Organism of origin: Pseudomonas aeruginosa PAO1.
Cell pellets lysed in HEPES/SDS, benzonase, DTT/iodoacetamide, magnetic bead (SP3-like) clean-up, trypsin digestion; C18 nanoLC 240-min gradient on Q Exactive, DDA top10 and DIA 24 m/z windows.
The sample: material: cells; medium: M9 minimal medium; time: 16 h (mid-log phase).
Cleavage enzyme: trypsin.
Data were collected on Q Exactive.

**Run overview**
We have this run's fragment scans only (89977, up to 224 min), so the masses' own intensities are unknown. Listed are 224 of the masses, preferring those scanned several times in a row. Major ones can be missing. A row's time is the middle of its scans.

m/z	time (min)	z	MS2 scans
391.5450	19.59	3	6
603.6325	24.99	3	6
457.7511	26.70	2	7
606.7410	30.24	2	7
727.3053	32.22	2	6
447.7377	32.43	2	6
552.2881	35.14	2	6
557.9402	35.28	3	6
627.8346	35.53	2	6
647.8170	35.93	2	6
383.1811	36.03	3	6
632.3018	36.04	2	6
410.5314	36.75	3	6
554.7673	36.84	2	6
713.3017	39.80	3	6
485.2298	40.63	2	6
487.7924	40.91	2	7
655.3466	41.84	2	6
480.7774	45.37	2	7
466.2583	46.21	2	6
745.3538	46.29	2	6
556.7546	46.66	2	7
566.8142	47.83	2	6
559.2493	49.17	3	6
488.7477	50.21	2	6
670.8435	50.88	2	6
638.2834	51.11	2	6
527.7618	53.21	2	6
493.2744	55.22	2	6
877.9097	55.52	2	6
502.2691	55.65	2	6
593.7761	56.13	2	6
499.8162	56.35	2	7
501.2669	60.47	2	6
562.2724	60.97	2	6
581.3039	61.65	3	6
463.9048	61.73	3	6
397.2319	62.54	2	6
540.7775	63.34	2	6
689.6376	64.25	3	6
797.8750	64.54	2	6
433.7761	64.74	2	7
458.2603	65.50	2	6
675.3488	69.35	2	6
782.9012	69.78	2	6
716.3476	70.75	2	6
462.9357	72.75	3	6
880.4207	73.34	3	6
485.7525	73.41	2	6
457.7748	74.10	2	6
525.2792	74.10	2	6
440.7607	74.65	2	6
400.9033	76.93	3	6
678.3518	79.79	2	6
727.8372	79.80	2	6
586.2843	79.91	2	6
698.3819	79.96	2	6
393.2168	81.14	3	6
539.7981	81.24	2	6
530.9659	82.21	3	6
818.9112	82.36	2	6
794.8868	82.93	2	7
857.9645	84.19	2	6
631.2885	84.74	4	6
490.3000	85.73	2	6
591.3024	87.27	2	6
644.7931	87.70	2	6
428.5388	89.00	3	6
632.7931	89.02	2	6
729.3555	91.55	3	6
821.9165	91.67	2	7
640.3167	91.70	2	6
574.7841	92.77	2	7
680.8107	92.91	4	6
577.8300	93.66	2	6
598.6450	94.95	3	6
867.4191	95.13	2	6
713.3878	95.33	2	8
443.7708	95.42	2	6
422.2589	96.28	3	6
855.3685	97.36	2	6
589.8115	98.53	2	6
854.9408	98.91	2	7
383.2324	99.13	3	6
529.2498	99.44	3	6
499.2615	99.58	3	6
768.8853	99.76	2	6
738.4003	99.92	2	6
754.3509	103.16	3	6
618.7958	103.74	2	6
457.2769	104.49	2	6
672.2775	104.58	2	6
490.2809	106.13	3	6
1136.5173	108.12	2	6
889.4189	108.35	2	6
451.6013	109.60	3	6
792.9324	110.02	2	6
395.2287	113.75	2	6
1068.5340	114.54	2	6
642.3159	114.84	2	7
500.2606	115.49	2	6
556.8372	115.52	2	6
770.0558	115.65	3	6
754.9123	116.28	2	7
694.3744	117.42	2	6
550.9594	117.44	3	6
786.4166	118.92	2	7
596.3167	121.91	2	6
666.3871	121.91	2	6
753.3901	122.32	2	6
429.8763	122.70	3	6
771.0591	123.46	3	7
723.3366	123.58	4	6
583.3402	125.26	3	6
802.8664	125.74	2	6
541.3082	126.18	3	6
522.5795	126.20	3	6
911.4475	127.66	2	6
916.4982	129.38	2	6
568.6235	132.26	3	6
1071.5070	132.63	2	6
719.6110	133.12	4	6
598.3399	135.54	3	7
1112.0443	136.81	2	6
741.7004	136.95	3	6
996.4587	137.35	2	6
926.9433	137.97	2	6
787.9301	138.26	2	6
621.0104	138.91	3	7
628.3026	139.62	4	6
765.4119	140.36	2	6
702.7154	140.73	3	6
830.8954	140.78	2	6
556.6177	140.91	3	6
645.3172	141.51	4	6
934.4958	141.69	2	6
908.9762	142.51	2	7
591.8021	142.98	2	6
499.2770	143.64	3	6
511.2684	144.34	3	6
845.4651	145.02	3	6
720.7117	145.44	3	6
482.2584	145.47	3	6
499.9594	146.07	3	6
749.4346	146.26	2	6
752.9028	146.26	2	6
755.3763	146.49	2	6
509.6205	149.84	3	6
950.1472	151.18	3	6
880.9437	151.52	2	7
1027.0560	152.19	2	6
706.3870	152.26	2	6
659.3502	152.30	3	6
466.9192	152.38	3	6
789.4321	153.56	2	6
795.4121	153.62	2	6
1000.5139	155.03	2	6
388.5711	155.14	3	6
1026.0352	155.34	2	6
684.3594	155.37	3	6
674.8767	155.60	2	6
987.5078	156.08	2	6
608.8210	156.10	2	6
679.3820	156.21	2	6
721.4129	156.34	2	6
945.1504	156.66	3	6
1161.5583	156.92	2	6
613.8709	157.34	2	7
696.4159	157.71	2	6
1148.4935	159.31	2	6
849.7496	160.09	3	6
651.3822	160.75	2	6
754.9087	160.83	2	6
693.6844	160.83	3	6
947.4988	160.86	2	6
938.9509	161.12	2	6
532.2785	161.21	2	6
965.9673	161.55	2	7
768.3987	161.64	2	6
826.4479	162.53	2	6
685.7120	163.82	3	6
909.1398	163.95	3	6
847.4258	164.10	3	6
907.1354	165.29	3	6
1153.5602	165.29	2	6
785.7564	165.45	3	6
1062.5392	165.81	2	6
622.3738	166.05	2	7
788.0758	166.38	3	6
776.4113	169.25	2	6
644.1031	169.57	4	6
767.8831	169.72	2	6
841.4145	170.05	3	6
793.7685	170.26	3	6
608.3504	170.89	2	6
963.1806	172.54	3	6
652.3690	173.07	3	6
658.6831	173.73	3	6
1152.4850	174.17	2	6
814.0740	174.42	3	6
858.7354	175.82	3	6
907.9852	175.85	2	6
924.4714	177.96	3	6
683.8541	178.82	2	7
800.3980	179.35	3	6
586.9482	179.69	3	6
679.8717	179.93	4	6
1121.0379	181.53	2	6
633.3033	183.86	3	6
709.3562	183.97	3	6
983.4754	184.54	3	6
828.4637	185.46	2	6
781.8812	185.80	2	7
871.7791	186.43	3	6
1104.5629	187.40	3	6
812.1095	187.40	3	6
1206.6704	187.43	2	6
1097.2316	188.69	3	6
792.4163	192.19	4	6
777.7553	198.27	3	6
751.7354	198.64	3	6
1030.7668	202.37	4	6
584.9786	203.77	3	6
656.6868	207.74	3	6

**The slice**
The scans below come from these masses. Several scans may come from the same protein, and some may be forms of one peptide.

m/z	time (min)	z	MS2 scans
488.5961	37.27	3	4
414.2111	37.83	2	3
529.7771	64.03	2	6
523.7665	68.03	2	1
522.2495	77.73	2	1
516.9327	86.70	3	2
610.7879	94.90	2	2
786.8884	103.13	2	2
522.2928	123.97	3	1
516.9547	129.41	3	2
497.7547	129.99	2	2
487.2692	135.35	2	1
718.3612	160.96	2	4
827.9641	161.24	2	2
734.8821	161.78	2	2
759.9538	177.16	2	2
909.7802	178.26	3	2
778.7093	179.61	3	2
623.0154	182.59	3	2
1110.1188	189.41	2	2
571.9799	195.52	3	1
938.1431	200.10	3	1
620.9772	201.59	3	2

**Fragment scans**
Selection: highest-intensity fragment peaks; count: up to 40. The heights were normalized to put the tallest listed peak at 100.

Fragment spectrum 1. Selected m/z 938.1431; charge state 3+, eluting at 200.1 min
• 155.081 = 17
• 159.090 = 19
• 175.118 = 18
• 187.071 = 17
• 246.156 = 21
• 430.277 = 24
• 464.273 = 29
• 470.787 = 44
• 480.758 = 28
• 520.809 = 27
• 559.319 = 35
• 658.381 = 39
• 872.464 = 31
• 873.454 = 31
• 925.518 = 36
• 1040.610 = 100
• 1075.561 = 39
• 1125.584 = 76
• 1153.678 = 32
Labelled peaks: no assignments
Putative peptide: no reliable match

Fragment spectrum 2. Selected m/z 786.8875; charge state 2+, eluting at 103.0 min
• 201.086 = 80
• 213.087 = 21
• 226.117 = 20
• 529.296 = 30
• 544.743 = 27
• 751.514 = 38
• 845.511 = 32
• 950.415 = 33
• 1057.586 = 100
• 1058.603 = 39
Labelled peaks: 845.511 = y8, 1057.586 = y10, 529.296 = y10²⁺, 201.086 = b2, 213.087 = internal DP
Putative peptide: EAAEDPDVSIQALSK (prob. 60%); alternatively something else (prob. 40%)
Source protein: HDOD domain-containing protein (PA0758, Q9I5H1), if the peptide is right

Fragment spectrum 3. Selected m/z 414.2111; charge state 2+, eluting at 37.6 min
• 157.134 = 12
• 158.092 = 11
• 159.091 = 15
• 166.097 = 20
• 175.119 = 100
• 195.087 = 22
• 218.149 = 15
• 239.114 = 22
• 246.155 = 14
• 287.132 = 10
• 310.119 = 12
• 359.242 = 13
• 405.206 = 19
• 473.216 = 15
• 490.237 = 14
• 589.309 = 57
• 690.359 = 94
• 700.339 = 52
Labelled peaks: 175.119 = y1, 246.155 = y2, 589.309 = y5, 690.359 = y6, 239.114 = b2, 158.092 = y1-NH3, 405.206 = parent-H2O²⁺
Putative peptide: HTPM(ox)VAR (prob. 95%)
Source protein: 3-carboxy-cis,cis-muconate cycloisomerase (PA3517, Q9HY92)

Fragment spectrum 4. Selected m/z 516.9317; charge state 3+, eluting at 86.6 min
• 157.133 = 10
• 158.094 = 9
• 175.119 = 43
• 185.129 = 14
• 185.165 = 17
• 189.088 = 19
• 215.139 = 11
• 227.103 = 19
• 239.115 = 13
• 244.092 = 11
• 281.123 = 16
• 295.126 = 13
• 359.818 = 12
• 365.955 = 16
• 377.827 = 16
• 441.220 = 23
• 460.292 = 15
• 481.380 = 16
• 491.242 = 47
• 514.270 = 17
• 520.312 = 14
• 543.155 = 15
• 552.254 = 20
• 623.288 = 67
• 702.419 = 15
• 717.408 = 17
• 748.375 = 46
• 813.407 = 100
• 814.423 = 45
Labelled peaks: 514.270 = y4, 813.407 = y7, 239.115 = b2, 552.254 = b5, 623.288 = b6
Putative peptide: THGQQALPTTFGYK (prob. 90%)
Source protein: 3-carboxy-cis,cis-muconate cycloisomerase (PA3517, Q9HY92)

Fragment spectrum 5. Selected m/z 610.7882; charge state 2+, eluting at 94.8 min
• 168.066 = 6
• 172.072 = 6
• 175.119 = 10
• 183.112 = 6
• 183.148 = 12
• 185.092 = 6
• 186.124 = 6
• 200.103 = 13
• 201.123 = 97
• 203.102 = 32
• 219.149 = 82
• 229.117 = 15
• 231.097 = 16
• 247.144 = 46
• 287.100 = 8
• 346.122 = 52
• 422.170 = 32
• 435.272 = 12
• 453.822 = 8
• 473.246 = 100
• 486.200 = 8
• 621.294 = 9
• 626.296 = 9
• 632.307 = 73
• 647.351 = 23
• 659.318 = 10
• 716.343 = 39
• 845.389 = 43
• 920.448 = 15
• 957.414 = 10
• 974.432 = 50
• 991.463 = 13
Labelled peaks: 175.119 = y1, 473.246 = y5, 659.318 = y6, 716.343 = y7, 974.432 = y9, 247.144 = b2, 845.389 = b7, 957.414 = y9-NH3, 219.149 = a2, 201.123 = internal VE-CO, 229.117 = internal VE
Putative peptide: FVEEGWPGSGR (prob. 99%)
Source protein: AMB antimetabolite synthetase AmbE (ambE, Q9I1H3)
Probable co-eluting peptide: TEDMLPIC(cam)DK [z=2] - 231.097 = b2, 346.122 = b3, 422.170 = y3, 632.307 = y5, 991.463 = y8

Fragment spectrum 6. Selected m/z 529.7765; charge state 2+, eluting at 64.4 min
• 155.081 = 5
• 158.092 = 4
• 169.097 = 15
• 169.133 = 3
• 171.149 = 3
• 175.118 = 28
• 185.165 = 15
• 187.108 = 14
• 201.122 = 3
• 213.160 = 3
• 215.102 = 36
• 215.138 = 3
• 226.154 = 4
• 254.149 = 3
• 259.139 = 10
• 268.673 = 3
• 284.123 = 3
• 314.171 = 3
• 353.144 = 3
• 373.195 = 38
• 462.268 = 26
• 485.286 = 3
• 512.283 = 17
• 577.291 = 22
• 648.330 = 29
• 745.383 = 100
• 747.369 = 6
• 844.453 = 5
Labelled peaks: 175.118 = y1, 462.268 = y4, 577.291 = y5, 648.330 = y6, 745.383 = y7, 373.195 = y7²⁺, 844.453 = y8, 215.102 = b2, 314.171 = b3, 158.092 = y1-NH3, 187.108 = a2, 169.097 = internal PA, 201.122 = internal SL, 284.123 = internal PAD
Putative peptide: VDVPADSLSR (prob. 99%)
Source protein: AMB antimetabolite synthetase AmbE (ambE, Q9I1H3)

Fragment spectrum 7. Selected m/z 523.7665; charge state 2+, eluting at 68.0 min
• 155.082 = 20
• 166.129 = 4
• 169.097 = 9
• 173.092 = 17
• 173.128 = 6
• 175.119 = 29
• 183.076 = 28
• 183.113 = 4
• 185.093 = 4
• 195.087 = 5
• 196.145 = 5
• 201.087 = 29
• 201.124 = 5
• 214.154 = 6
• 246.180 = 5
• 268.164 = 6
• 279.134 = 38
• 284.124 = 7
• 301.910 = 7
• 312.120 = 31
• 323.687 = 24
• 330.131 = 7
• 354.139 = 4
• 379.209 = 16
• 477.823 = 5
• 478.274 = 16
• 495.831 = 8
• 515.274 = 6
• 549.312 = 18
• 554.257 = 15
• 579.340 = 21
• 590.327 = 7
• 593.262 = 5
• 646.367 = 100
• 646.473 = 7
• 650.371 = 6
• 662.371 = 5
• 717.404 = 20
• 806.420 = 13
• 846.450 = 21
Labelled peaks: 175.119 = y1, 379.209 = y3, 478.274 = y4, 549.312 = y5, 646.367 = y6, 323.687 = y6²⁺, 717.404 = y7, 846.450 = y8, 201.087 = b2, 330.131 = b3, 183.076 = b2-H2O, 312.120 = b3-H2O, 173.092 = a2, 169.097 = internal AP, 268.164 = internal PAV
Putative peptide: EAEAPAVGFR (prob. 99%)
Source protein: AMB antimetabolite synthetase AmbE (ambE, Q9I1H3)

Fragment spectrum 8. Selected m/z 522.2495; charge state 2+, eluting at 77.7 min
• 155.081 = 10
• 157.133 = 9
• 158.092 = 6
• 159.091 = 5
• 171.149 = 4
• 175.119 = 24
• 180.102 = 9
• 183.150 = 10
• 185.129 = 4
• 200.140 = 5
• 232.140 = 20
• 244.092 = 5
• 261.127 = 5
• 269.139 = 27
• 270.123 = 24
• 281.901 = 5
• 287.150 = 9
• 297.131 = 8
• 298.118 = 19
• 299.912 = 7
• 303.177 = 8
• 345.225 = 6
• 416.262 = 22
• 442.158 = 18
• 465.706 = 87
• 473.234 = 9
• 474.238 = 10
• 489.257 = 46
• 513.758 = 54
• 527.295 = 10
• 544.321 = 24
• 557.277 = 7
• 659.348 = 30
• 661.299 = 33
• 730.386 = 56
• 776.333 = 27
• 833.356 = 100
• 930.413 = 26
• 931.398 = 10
Labelled peaks: 175.119 = y1, 232.140 = y2, 303.177 = y3, 489.257 = y4, 661.299 = y6, 776.333 = y7, 833.356 = y8, 930.413 = y9, 465.706 = y9²⁺, 158.092 = y1-NH3, 183.150 = a2, 155.081 = internal PG, 442.158 = internal PGDGD, 159.091 = W immonium
Putative peptide: LPGDGDWAGR (prob. 99%)
Source protein: AMB antimetabolite synthetase AmbE (ambE, Q9I1H3)
Probable co-eluting peptide: QWADQALGR [z=2] - 345.225 = y3, 416.262 = y4, 544.321 = y5, 659.348 = y6, 730.386 = y7

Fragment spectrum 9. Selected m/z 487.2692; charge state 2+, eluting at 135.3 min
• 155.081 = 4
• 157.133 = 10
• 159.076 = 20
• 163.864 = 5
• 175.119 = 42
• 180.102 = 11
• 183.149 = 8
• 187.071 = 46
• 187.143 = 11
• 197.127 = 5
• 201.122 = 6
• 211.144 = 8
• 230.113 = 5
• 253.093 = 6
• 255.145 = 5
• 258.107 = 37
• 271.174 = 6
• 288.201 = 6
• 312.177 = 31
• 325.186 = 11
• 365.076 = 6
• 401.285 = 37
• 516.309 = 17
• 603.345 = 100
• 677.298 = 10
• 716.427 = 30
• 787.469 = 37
Labelled peaks: 175.119 = y1, 288.201 = y2, 401.285 = y3, 516.309 = y4, 603.345 = y5, 716.427 = y6, 787.469 = y7, 187.071 = b2, 258.107 = b3, 271.174 = y2-NH3, 159.076 = a2, 230.113 = a3, 201.122 = internal LS
Putative peptide: ADALSDLLR (prob. 99%)
Source protein: AMB antimetabolite synthetase AmbE (ambE, Q9I1H3)

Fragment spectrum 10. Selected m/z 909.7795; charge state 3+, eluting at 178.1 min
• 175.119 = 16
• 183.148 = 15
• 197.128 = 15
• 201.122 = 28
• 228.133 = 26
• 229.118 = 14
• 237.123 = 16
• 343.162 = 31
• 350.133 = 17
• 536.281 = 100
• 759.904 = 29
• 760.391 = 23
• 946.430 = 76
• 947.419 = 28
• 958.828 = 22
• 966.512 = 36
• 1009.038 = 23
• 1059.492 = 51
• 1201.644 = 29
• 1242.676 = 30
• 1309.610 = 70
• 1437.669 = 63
Labelled peaks: 175.119 = y1, 536.281 = y4, 946.430 = y8, 1309.610 = y11, 1437.669 = y12, 350.133 = b3, 1059.492 = b10-NH3, 201.122 = internal DL-CO, 228.133 = internal VQ, 229.118 = internal DL
Putative peptide: ADYTDLVQVATLQSYLGSEHPYTR (prob. 90%)
Source protein: HDOD domain-containing protein (PA0758, Q9I5H1)

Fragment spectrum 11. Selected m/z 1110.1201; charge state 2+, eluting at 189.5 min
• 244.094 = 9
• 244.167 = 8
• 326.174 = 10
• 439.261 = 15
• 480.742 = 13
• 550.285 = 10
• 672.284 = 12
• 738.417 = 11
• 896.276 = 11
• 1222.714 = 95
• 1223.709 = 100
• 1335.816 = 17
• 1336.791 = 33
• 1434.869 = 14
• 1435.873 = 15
Labelled peaks: 1222.714 = y11, 1335.816 = y12, 1434.869 = y13, 672.284 = b6, 326.174 = internal PEV, 1223.709 = y11 M+1, 1435.873 = y13 M+1
Putative peptide: AIDQDELVLPTLPEVALQVR (prob. 60%); alternatively something else (prob. 40%)
Source protein: HDOD domain-containing protein (PA0758, Q9I5H1), if the peptide is right

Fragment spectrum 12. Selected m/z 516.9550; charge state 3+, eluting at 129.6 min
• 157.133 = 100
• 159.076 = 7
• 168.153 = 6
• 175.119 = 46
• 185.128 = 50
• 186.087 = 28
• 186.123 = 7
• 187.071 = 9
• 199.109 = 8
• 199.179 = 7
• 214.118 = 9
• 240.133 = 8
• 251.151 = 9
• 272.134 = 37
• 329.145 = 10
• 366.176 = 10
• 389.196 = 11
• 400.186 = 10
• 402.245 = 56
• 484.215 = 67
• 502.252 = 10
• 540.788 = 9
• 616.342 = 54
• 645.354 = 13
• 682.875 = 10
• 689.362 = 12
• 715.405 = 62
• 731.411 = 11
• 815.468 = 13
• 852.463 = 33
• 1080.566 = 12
Labelled peaks: 175.119 = y1, 402.245 = y4, 616.342 = y6, 715.405 = y7, 852.463 = y8, 1080.566 = y10, 540.788 = y10²⁺, 682.875 = y13²⁺, 185.128 = b2, 157.133 = a2, 186.087 = internal AN, 186.123 = internal NV-CO, 214.118 = internal NV, 251.151 = internal LH, 329.145 = internal NVD, 366.176 = internal DLH
Putative peptide: ALANVDLHVVDGLGR (prob. 99%)
Source protein: AMB antimetabolite synthetase AmbE (ambE, Q9I1H3)

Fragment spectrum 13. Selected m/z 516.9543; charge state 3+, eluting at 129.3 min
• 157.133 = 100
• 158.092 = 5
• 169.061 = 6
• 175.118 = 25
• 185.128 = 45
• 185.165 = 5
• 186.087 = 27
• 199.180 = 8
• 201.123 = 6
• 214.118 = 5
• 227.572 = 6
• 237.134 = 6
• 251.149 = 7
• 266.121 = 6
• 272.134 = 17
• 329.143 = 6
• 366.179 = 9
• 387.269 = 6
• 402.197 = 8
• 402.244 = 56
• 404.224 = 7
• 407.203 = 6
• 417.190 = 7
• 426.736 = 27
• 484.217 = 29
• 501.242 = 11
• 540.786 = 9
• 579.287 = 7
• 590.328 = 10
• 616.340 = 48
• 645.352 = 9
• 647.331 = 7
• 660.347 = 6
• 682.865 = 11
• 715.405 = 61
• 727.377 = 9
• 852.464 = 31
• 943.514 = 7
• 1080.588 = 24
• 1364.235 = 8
Same precursor as scan 12 and at about the same time. Recurring here: that scan's y1, y4, y6, y7, y8, y10, y10²⁺ and y13²⁺.
Labelled peaks: 175.118 = y1, 402.244 = y4, 616.340 = y6, 715.405 = y7, 852.464 = y8, 426.736 = y8²⁺, 1080.588 = y10, 540.786 = y10²⁺, 590.328 = y11²⁺, 682.865 = y13²⁺, 185.128 = b2, 158.092 = y1-NH3, 157.133 = a2, 186.087 = internal AN, 214.118 = internal NV, 237.134 = internal HV, 251.149 = internal LH, 329.143 = internal NVD
Putative peptide: ALANVDLHVVDGLGR (prob. 99%)
Source protein: AMB antimetabolite synthetase AmbE (ambE, Q9I1H3)

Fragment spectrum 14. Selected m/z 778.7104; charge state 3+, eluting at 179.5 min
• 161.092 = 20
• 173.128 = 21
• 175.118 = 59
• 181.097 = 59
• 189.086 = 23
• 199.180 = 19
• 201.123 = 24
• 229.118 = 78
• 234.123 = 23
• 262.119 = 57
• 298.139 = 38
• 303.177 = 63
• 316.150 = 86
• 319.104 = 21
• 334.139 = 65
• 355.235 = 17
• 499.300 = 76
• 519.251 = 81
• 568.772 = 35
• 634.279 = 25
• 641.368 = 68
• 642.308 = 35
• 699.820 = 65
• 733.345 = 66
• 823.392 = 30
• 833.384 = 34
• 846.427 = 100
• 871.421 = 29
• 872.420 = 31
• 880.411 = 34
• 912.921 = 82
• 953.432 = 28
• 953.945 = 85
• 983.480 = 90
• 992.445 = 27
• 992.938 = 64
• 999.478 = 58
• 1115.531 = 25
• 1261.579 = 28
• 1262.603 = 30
Labelled peaks: 175.118 = y1, 499.300 = y5, 641.368 = y7, 871.421 = y9, 999.478 = y10, 568.772 = y11²⁺, 642.308 = y12²⁺, 699.820 = y13²⁺, 953.432 = y17²⁺, 229.118 = b2, 316.150 = b3, 298.139 = b3-H2O, 201.123 = a2, 872.420 = y9 M+1
Putative peptide: LDSLFNFVDFHQDDAAPAGVR (prob. 99%)
Source protein: AMB antimetabolite synthetase AmbE (ambE, Q9I1H3)
Probable co-eluting peptide: STYC(cam)GTFGAEFMHIVDSEQR [z=3] - 189.086 = b2, 303.177 = y2, 519.251 = y4, 634.279 = y5, 733.345 = y6, 846.427 = y7, 983.480 = y8

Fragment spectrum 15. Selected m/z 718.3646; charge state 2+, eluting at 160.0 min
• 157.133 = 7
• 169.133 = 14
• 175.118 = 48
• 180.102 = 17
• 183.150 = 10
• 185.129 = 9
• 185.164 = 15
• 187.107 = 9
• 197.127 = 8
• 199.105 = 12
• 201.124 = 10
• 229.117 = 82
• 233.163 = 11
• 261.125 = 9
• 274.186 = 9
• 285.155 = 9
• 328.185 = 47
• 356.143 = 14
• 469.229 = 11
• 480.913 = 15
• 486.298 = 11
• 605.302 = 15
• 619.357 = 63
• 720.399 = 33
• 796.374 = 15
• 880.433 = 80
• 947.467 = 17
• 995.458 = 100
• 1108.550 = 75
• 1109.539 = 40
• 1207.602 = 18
Labelled peaks: 175.118 = y1, 619.357 = y5, 720.399 = y6, 880.433 = y7, 995.458 = y8, 1108.550 = y9, 1207.602 = y10, 229.117 = b2, 328.185 = b3, 201.124 = a2, 199.105 = internal TP
Putative peptide: IDVLDC(cam)TPSLFR (prob. 99%)
Source protein: AMB antimetabolite synthetase AmbE (ambE, Q9I1H3)

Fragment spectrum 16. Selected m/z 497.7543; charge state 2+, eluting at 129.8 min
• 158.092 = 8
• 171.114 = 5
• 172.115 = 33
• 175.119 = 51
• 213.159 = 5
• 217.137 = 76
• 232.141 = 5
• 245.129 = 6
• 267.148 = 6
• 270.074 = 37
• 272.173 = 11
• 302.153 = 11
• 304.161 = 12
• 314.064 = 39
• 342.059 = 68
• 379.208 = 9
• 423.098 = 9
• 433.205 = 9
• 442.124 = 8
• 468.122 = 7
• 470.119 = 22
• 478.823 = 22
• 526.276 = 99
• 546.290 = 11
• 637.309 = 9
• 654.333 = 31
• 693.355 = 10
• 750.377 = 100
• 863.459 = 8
Labelled peaks: 175.119 = y1, 304.161 = y2, 433.205 = y3, 546.290 = y4, 693.355 = y5, 750.377 = y6, 863.459 = y7, 245.129 = b2, 302.153 = b3, 158.092 = y1-NH3, 217.137 = a2, 171.114 = internal LG
Putative peptide: MLGFLEER (prob. 99%)
Source protein: AMB antimetabolite synthetase AmbE (ambE, Q9I1H3)

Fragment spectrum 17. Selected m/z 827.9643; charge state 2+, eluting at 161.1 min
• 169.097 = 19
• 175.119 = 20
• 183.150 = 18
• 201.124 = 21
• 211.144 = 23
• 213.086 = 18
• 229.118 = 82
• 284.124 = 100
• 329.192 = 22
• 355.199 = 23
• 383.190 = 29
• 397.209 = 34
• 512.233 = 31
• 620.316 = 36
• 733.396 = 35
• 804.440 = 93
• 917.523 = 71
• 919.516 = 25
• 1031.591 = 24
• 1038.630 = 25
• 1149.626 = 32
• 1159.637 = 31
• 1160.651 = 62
Labelled peaks: 175.119 = y1, 329.192 = y3, 620.316 = y5, 733.396 = y6, 804.440 = y7, 917.523 = y8, 1159.637 = y10, 211.144 = b2, 397.209 = b4, 183.150 = a2, 169.097 = internal PA, 201.124 = internal VE-CO, 229.118 = internal VE, 284.124 = internal PAD, 383.190 = internal PADV, 512.233 = internal PADVE
Putative peptide: LPADVELLAIQYPGR (prob. 99%)
Source protein: AMB antimetabolite synthetase AmbE (ambE, Q9I1H3)

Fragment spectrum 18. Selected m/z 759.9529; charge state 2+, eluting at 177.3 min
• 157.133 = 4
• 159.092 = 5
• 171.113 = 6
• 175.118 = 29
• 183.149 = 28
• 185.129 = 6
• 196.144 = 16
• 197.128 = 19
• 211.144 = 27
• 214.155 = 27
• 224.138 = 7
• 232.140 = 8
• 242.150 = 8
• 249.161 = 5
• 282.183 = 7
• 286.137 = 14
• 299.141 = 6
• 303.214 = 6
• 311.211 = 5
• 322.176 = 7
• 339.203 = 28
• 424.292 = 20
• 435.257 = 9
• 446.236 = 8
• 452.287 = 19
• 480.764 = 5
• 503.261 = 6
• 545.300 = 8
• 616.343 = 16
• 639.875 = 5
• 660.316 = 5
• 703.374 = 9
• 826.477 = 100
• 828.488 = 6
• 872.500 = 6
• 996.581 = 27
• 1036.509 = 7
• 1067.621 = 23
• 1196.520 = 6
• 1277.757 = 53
Labelled peaks: 175.118 = y1, 446.236 = y4, 503.261 = y5, 616.343 = y6, 826.477 = y8, 996.581 = y10, 1067.621 = y11, 1277.757 = y13, 242.150 = b2, 339.203 = b3, 452.287 = b4, 224.138 = b2-H2O, 322.176 = b3-NH3, 435.257 = b4-NH3, 214.155 = a2, 311.211 = a3, 424.292 = a4, 157.133 = internal LA-CO, 171.113 = internal GL, 183.149 = internal LP-CO, 185.129 = internal LA, 211.144 = internal LP, 282.183 = internal PLA
Putative peptide: QLPLAGLPLIGAAER (prob. 99%)
Source protein: AMB antimetabolite synthetase AmbE (ambE, Q9I1H3)

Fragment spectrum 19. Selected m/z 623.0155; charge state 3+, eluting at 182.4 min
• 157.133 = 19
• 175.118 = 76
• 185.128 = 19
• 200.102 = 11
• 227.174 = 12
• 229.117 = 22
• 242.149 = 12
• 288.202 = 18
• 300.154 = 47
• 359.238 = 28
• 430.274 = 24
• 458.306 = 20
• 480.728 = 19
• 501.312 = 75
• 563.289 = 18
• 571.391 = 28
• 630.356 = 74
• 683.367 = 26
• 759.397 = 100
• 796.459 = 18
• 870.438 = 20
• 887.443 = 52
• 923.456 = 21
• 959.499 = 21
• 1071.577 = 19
Labelled peaks: 175.118 = y1, 288.202 = y2, 359.238 = y3, 430.274 = y4, 501.312 = y5, 630.356 = y6, 759.397 = y7, 887.443 = y8, 1071.577 = y10, 229.117 = b2, 300.154 = b3, 683.367 = b7, 796.459 = b8, 870.438 = y8-NH3, 157.133 = internal AL-CO, 185.128 = internal AL, 200.102 = internal QA, 227.174 = internal IL, 242.149 = internal LQ
Putative peptide: LDALQAAILAQEEAAALR (prob. 99%)
Source protein: AMB antimetabolite synthetase AmbE (ambE, Q9I1H3)

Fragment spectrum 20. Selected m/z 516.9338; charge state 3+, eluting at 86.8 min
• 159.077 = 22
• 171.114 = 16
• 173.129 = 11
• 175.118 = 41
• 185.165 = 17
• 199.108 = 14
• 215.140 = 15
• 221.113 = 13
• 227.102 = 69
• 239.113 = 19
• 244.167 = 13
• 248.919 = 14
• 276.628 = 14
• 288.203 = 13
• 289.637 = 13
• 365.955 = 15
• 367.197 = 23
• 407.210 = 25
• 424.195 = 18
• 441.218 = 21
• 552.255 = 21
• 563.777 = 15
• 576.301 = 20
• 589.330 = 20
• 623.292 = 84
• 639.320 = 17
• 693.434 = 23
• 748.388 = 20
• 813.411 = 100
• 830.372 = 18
Same precursor as scan 4 and at about the same time. Recurring here: that scan's b2, b5, b6 and y7.
Labelled peaks: 367.197 = y3, 813.411 = y7, 407.210 = y7²⁺, 239.113 = b2, 424.195 = b4, 552.255 = b5, 276.628 = b5²⁺, 623.292 = b6, 171.114 = internal PT-CO, 199.108 = internal PT
Putative peptide: THGQQALPTTFGYK (prob. 90%)
Source protein: 3-carboxy-cis,cis-muconate cycloisomerase (PA3517, Q9HY92)

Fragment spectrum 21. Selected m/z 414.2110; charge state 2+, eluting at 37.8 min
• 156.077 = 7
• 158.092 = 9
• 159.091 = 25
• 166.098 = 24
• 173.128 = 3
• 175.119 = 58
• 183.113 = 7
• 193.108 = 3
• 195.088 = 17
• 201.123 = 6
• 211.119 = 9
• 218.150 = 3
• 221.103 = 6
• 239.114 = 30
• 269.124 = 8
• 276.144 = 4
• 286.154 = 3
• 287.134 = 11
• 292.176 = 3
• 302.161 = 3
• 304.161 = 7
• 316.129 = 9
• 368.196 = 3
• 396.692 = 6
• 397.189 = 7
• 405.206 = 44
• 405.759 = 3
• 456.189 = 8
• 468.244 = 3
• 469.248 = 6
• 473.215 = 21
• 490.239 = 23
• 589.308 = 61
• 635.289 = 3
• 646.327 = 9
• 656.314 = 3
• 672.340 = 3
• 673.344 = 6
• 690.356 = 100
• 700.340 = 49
Same precursor as scan 3 and at about the same time. Shared peaks include scan 3's b2, y1, y5 and y6.
Labelled peaks: 175.119 = y1, 589.308 = y5, 690.356 = y6, 239.114 = b2, 158.092 = y1-NH3, 672.340 = y6-H2O, 673.344 = y6-NH3, 221.103 = b2-H2O, 635.289 = b6-H2O, 211.119 = a2, 405.206 = parent-H2O²⁺
Putative peptide: HTPM(ox)VAR (prob. 70%); alternatively something else (prob. 30%)
Source protein: 3-carboxy-cis,cis-muconate cycloisomerase (PA3517, Q9HY92), if the peptide is right

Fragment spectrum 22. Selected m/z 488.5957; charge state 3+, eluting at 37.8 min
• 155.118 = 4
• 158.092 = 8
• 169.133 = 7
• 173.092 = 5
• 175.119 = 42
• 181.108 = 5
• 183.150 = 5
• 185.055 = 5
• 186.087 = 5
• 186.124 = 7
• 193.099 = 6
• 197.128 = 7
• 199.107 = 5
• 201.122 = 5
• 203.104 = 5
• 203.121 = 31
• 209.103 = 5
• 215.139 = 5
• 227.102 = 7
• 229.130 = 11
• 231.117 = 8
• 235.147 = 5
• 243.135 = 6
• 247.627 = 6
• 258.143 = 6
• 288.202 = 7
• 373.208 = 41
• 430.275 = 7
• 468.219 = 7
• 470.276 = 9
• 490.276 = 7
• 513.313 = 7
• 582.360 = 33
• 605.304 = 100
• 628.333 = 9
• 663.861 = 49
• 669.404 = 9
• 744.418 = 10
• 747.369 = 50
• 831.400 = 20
Labelled peaks: 175.119 = y1, 430.275 = y4, 628.333 = y11²⁺, 663.861 = y12²⁺, 209.103 = b2, 247.627 = b4²⁺, 468.219 = b8²⁺, 158.092 = y1-NH3, 181.108 = a2
Putative peptide: HAERPENTVVGVR (prob. 99%)
Source protein: AMB antimetabolite synthetase AmbE (ambE, Q9I1H3)

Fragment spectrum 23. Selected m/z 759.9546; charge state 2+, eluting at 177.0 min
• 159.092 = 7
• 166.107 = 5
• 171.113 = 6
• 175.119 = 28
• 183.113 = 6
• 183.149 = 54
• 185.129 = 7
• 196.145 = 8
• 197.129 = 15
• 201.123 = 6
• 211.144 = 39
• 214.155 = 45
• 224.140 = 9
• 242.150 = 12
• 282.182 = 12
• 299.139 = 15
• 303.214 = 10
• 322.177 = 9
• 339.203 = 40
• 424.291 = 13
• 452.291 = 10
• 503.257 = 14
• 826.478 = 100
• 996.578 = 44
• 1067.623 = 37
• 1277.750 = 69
Same precursor as scan 18 and at about the same time. The peaks in common include that scan's b3, b4, y1, y5, y8, y10, y11 and y13.
Labelled peaks: 175.119 = y1, 503.257 = y5, 826.478 = y8, 996.578 = y10, 1067.623 = y11, 1277.750 = y13, 242.150 = b2, 339.203 = b3, 452.291 = b4, 224.140 = b2-H2O, 322.177 = b3-NH3, 214.155 = a2, 424.291 = a4, 171.113 = internal GL, 183.149 = internal LP-CO, 185.129 = internal LA, 211.144 = internal LP, 282.182 = internal PLA
Putative peptide: QLPLAGLPLIGAAER (prob. 99%)
Source protein: AMB antimetabolite synthetase AmbE (ambE, Q9I1H3)

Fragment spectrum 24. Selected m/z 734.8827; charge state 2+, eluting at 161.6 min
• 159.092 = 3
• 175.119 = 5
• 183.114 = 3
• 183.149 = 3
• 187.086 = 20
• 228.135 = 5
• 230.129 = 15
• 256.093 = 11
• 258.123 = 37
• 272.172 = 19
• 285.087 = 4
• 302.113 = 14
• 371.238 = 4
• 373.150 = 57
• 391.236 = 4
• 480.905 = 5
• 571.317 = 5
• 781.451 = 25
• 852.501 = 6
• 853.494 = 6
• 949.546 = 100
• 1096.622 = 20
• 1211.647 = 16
Labelled peaks: 175.119 = y1, 272.172 = y2, 371.238 = y3, 571.317 = y5, 781.451 = y7, 391.236 = y7²⁺, 852.501 = y8, 949.546 = y9, 1096.622 = y10, 1211.647 = y11, 258.123 = b2, 373.150 = b3, 230.129 = a2, 302.113 = internal WD, 159.092 = W immonium
Putative peptide: AWDFPAPIAEVPR (prob. 99%)
Source protein: HDOD domain-containing protein (PA0758, Q9I5H1)

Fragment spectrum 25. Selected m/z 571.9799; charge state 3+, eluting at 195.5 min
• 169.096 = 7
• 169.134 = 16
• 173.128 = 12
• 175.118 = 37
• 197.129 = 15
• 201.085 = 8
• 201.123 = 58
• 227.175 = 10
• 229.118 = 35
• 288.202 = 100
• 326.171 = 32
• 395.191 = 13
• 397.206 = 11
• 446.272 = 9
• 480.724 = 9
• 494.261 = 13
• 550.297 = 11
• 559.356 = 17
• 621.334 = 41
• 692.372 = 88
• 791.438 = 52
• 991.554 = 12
Labelled peaks: 175.118 = y1, 288.202 = y2, 550.297 = y4, 621.334 = y5, 692.372 = y6, 791.438 = y7, 991.554 = y9, 229.118 = b2, 326.171 = b3, 397.206 = b4, 494.261 = b5, 201.123 = a2, 169.096 = internal PA, 169.134 = internal PV-CO, 197.129 = internal PV, 395.191 = internal EPAP
Putative peptide: VEPAPVESLVAAFDLR via the M+1 peak (prob. 99%)
Source protein: AMB antimetabolite synthetase AmbE (ambE, Q9I1H3)

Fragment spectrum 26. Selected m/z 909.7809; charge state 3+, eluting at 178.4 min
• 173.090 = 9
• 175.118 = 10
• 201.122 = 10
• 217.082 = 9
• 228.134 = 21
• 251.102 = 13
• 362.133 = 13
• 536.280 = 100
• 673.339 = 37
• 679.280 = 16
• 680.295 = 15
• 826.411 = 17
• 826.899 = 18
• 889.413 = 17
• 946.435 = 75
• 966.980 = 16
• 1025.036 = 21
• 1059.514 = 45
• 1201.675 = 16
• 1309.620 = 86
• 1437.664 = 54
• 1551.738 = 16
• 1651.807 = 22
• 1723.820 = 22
The same precursor as scan 10 and at about the same time. Recurring here: that scan's y1, y4, y8, y11 and y12.
Labelled peaks: 175.118 = y1, 536.280 = y4, 673.339 = y5, 889.413 = y7, 946.435 = y8, 1059.514 = y9, 1309.620 = y11, 1437.664 = y12, 1651.807 = y14, 826.411 = y14²⁺, 1025.036 = y18²⁺, 679.280 = b6, 966.980 = y17-NH3²⁺, 173.090 = internal AT, 217.082 = internal TD, 228.134 = internal VQ, 251.102 = internal SY
Putative peptide: ADYTDLVQVATLQSYLGSEHPYTR (prob. 90%)
Source protein: HDOD domain-containing protein (PA0758, Q9I5H1)

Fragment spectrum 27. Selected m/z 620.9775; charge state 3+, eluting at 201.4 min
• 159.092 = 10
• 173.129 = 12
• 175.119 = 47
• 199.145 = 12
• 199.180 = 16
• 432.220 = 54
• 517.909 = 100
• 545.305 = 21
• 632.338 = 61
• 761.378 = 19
Labelled peaks: 175.119 = y1, 432.220 = y4, 545.305 = y5, 632.338 = y6, 761.378 = y7, 199.180 = a2, 159.092 = W immonium
Putative peptide: LLDAWVEC(cam)LESIAADR (prob. 90%)
Source protein: AMB antimetabolite synthetase AmbE (ambE, Q9I1H3)

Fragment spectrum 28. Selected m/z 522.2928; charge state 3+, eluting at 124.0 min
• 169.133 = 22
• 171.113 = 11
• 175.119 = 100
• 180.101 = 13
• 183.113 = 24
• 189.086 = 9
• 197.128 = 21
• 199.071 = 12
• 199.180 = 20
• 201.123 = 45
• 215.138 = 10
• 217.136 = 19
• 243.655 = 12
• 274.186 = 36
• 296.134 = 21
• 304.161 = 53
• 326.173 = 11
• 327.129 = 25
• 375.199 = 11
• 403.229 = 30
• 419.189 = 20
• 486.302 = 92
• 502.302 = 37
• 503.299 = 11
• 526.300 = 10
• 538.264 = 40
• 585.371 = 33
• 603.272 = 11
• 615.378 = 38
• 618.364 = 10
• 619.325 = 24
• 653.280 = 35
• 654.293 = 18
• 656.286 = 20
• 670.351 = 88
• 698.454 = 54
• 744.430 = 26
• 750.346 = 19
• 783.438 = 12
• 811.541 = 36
Labelled peaks: 175.119 = y1, 486.302 = y4, 243.655 = y4²⁺, 585.371 = y5, 698.454 = y6, 811.541 = y7, 618.364 = y11²⁺, 199.071 = b2-H2O, 189.086 = a2, 296.134 = internal TGH
Putative peptide: ESLETGHLLVPTIR (prob. 90%)
Source protein: 3-carboxy-cis,cis-muconate cycloisomerase (PA3517, Q9HY92)

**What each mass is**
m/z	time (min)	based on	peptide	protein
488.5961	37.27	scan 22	HAERPENTVVGVR	ambE
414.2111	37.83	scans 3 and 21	HTPM(ox)VAR	3-carboxy-cis,cis-muconate cycloisomerase (Q9HY92)
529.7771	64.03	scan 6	VDVPADSLSR	ambE
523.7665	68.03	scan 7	EAEAPAVGFR	ambE
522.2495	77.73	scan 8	LPGDGDWAGR	ambE
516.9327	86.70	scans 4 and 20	THGQQALPTTFGYK	3-carboxy-cis,cis-muconate cycloisomerase (Q9HY92)
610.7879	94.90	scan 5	FVEEGWPGSGR	ambE
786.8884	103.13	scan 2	EAAEDPDVSIQALSK (uncertain)	HDOD domain-containing protein (Q9I5H1), if the peptide is right
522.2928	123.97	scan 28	ESLETGHLLVPTIR	3-carboxy-cis,cis-muconate cycloisomerase (Q9HY92)
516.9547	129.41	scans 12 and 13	ALANVDLHVVDGLGR	ambE
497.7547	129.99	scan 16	MLGFLEER	ambE
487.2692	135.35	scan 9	ADALSDLLR	ambE
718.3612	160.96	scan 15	IDVLDC(cam)TPSLFR	ambE
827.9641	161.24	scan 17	LPADVELLAIQYPGR	ambE
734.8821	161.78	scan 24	AWDFPAPIAEVPR	HDOD domain-containing protein (Q9I5H1)
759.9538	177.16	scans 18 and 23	QLPLAGLPLIGAAER	ambE
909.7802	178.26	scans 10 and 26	ADYTDLVQVATLQSYLGSEHPYTR	HDOD domain-containing protein (Q9I5H1)
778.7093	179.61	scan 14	LDSLFNFVDFHQDDAAPAGVR	ambE
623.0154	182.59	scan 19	LDALQAAILAQEEAAALR	ambE
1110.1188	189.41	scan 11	AIDQDELVLPTLPEVALQVR (uncertain)	HDOD domain-containing protein (Q9I5H1), if the peptide is right
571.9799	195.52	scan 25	VEPAPVESLVAAFDLR via the M+1 peak	ambE
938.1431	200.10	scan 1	no label	-
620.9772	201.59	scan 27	LLDAWVEC(cam)LESIAADR	ambE

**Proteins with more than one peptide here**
- Scans 3, 4, 20 and 28: 3 peptides of 3-carboxy-cis,cis-muconate cycloisomerase (PA3517, Q9HY92). These scans cover residues 75-88 and 147-167 of its 477 residues. Scan 21 may belong here too.
- Scans 5, 6, 7, 8, 9, 12, 13, 14, 15, 16, 17, 18, 19, 22, 23, 25 and 27: 15 peptides of AMB antimetabolite synthetase AmbE (ambE, Q9I1H3). These scans cover residues 35-47, 100-109, 315-332, 401-431, 442-457, 673-680, 682-693, 763-777, 809-819, 1133-1141, 1527-1536, 1583-1592, 1695-1715 and 1907-1921 of its 2124 residues.
- Scans 10, 24 and 26: 2 peptides of HDOD domain-containing protein (PA0758, Q9I5H1). These scans cover residues 193-205 and 217-240 of its 278 residues. Scans 2 and 11 may belong here too.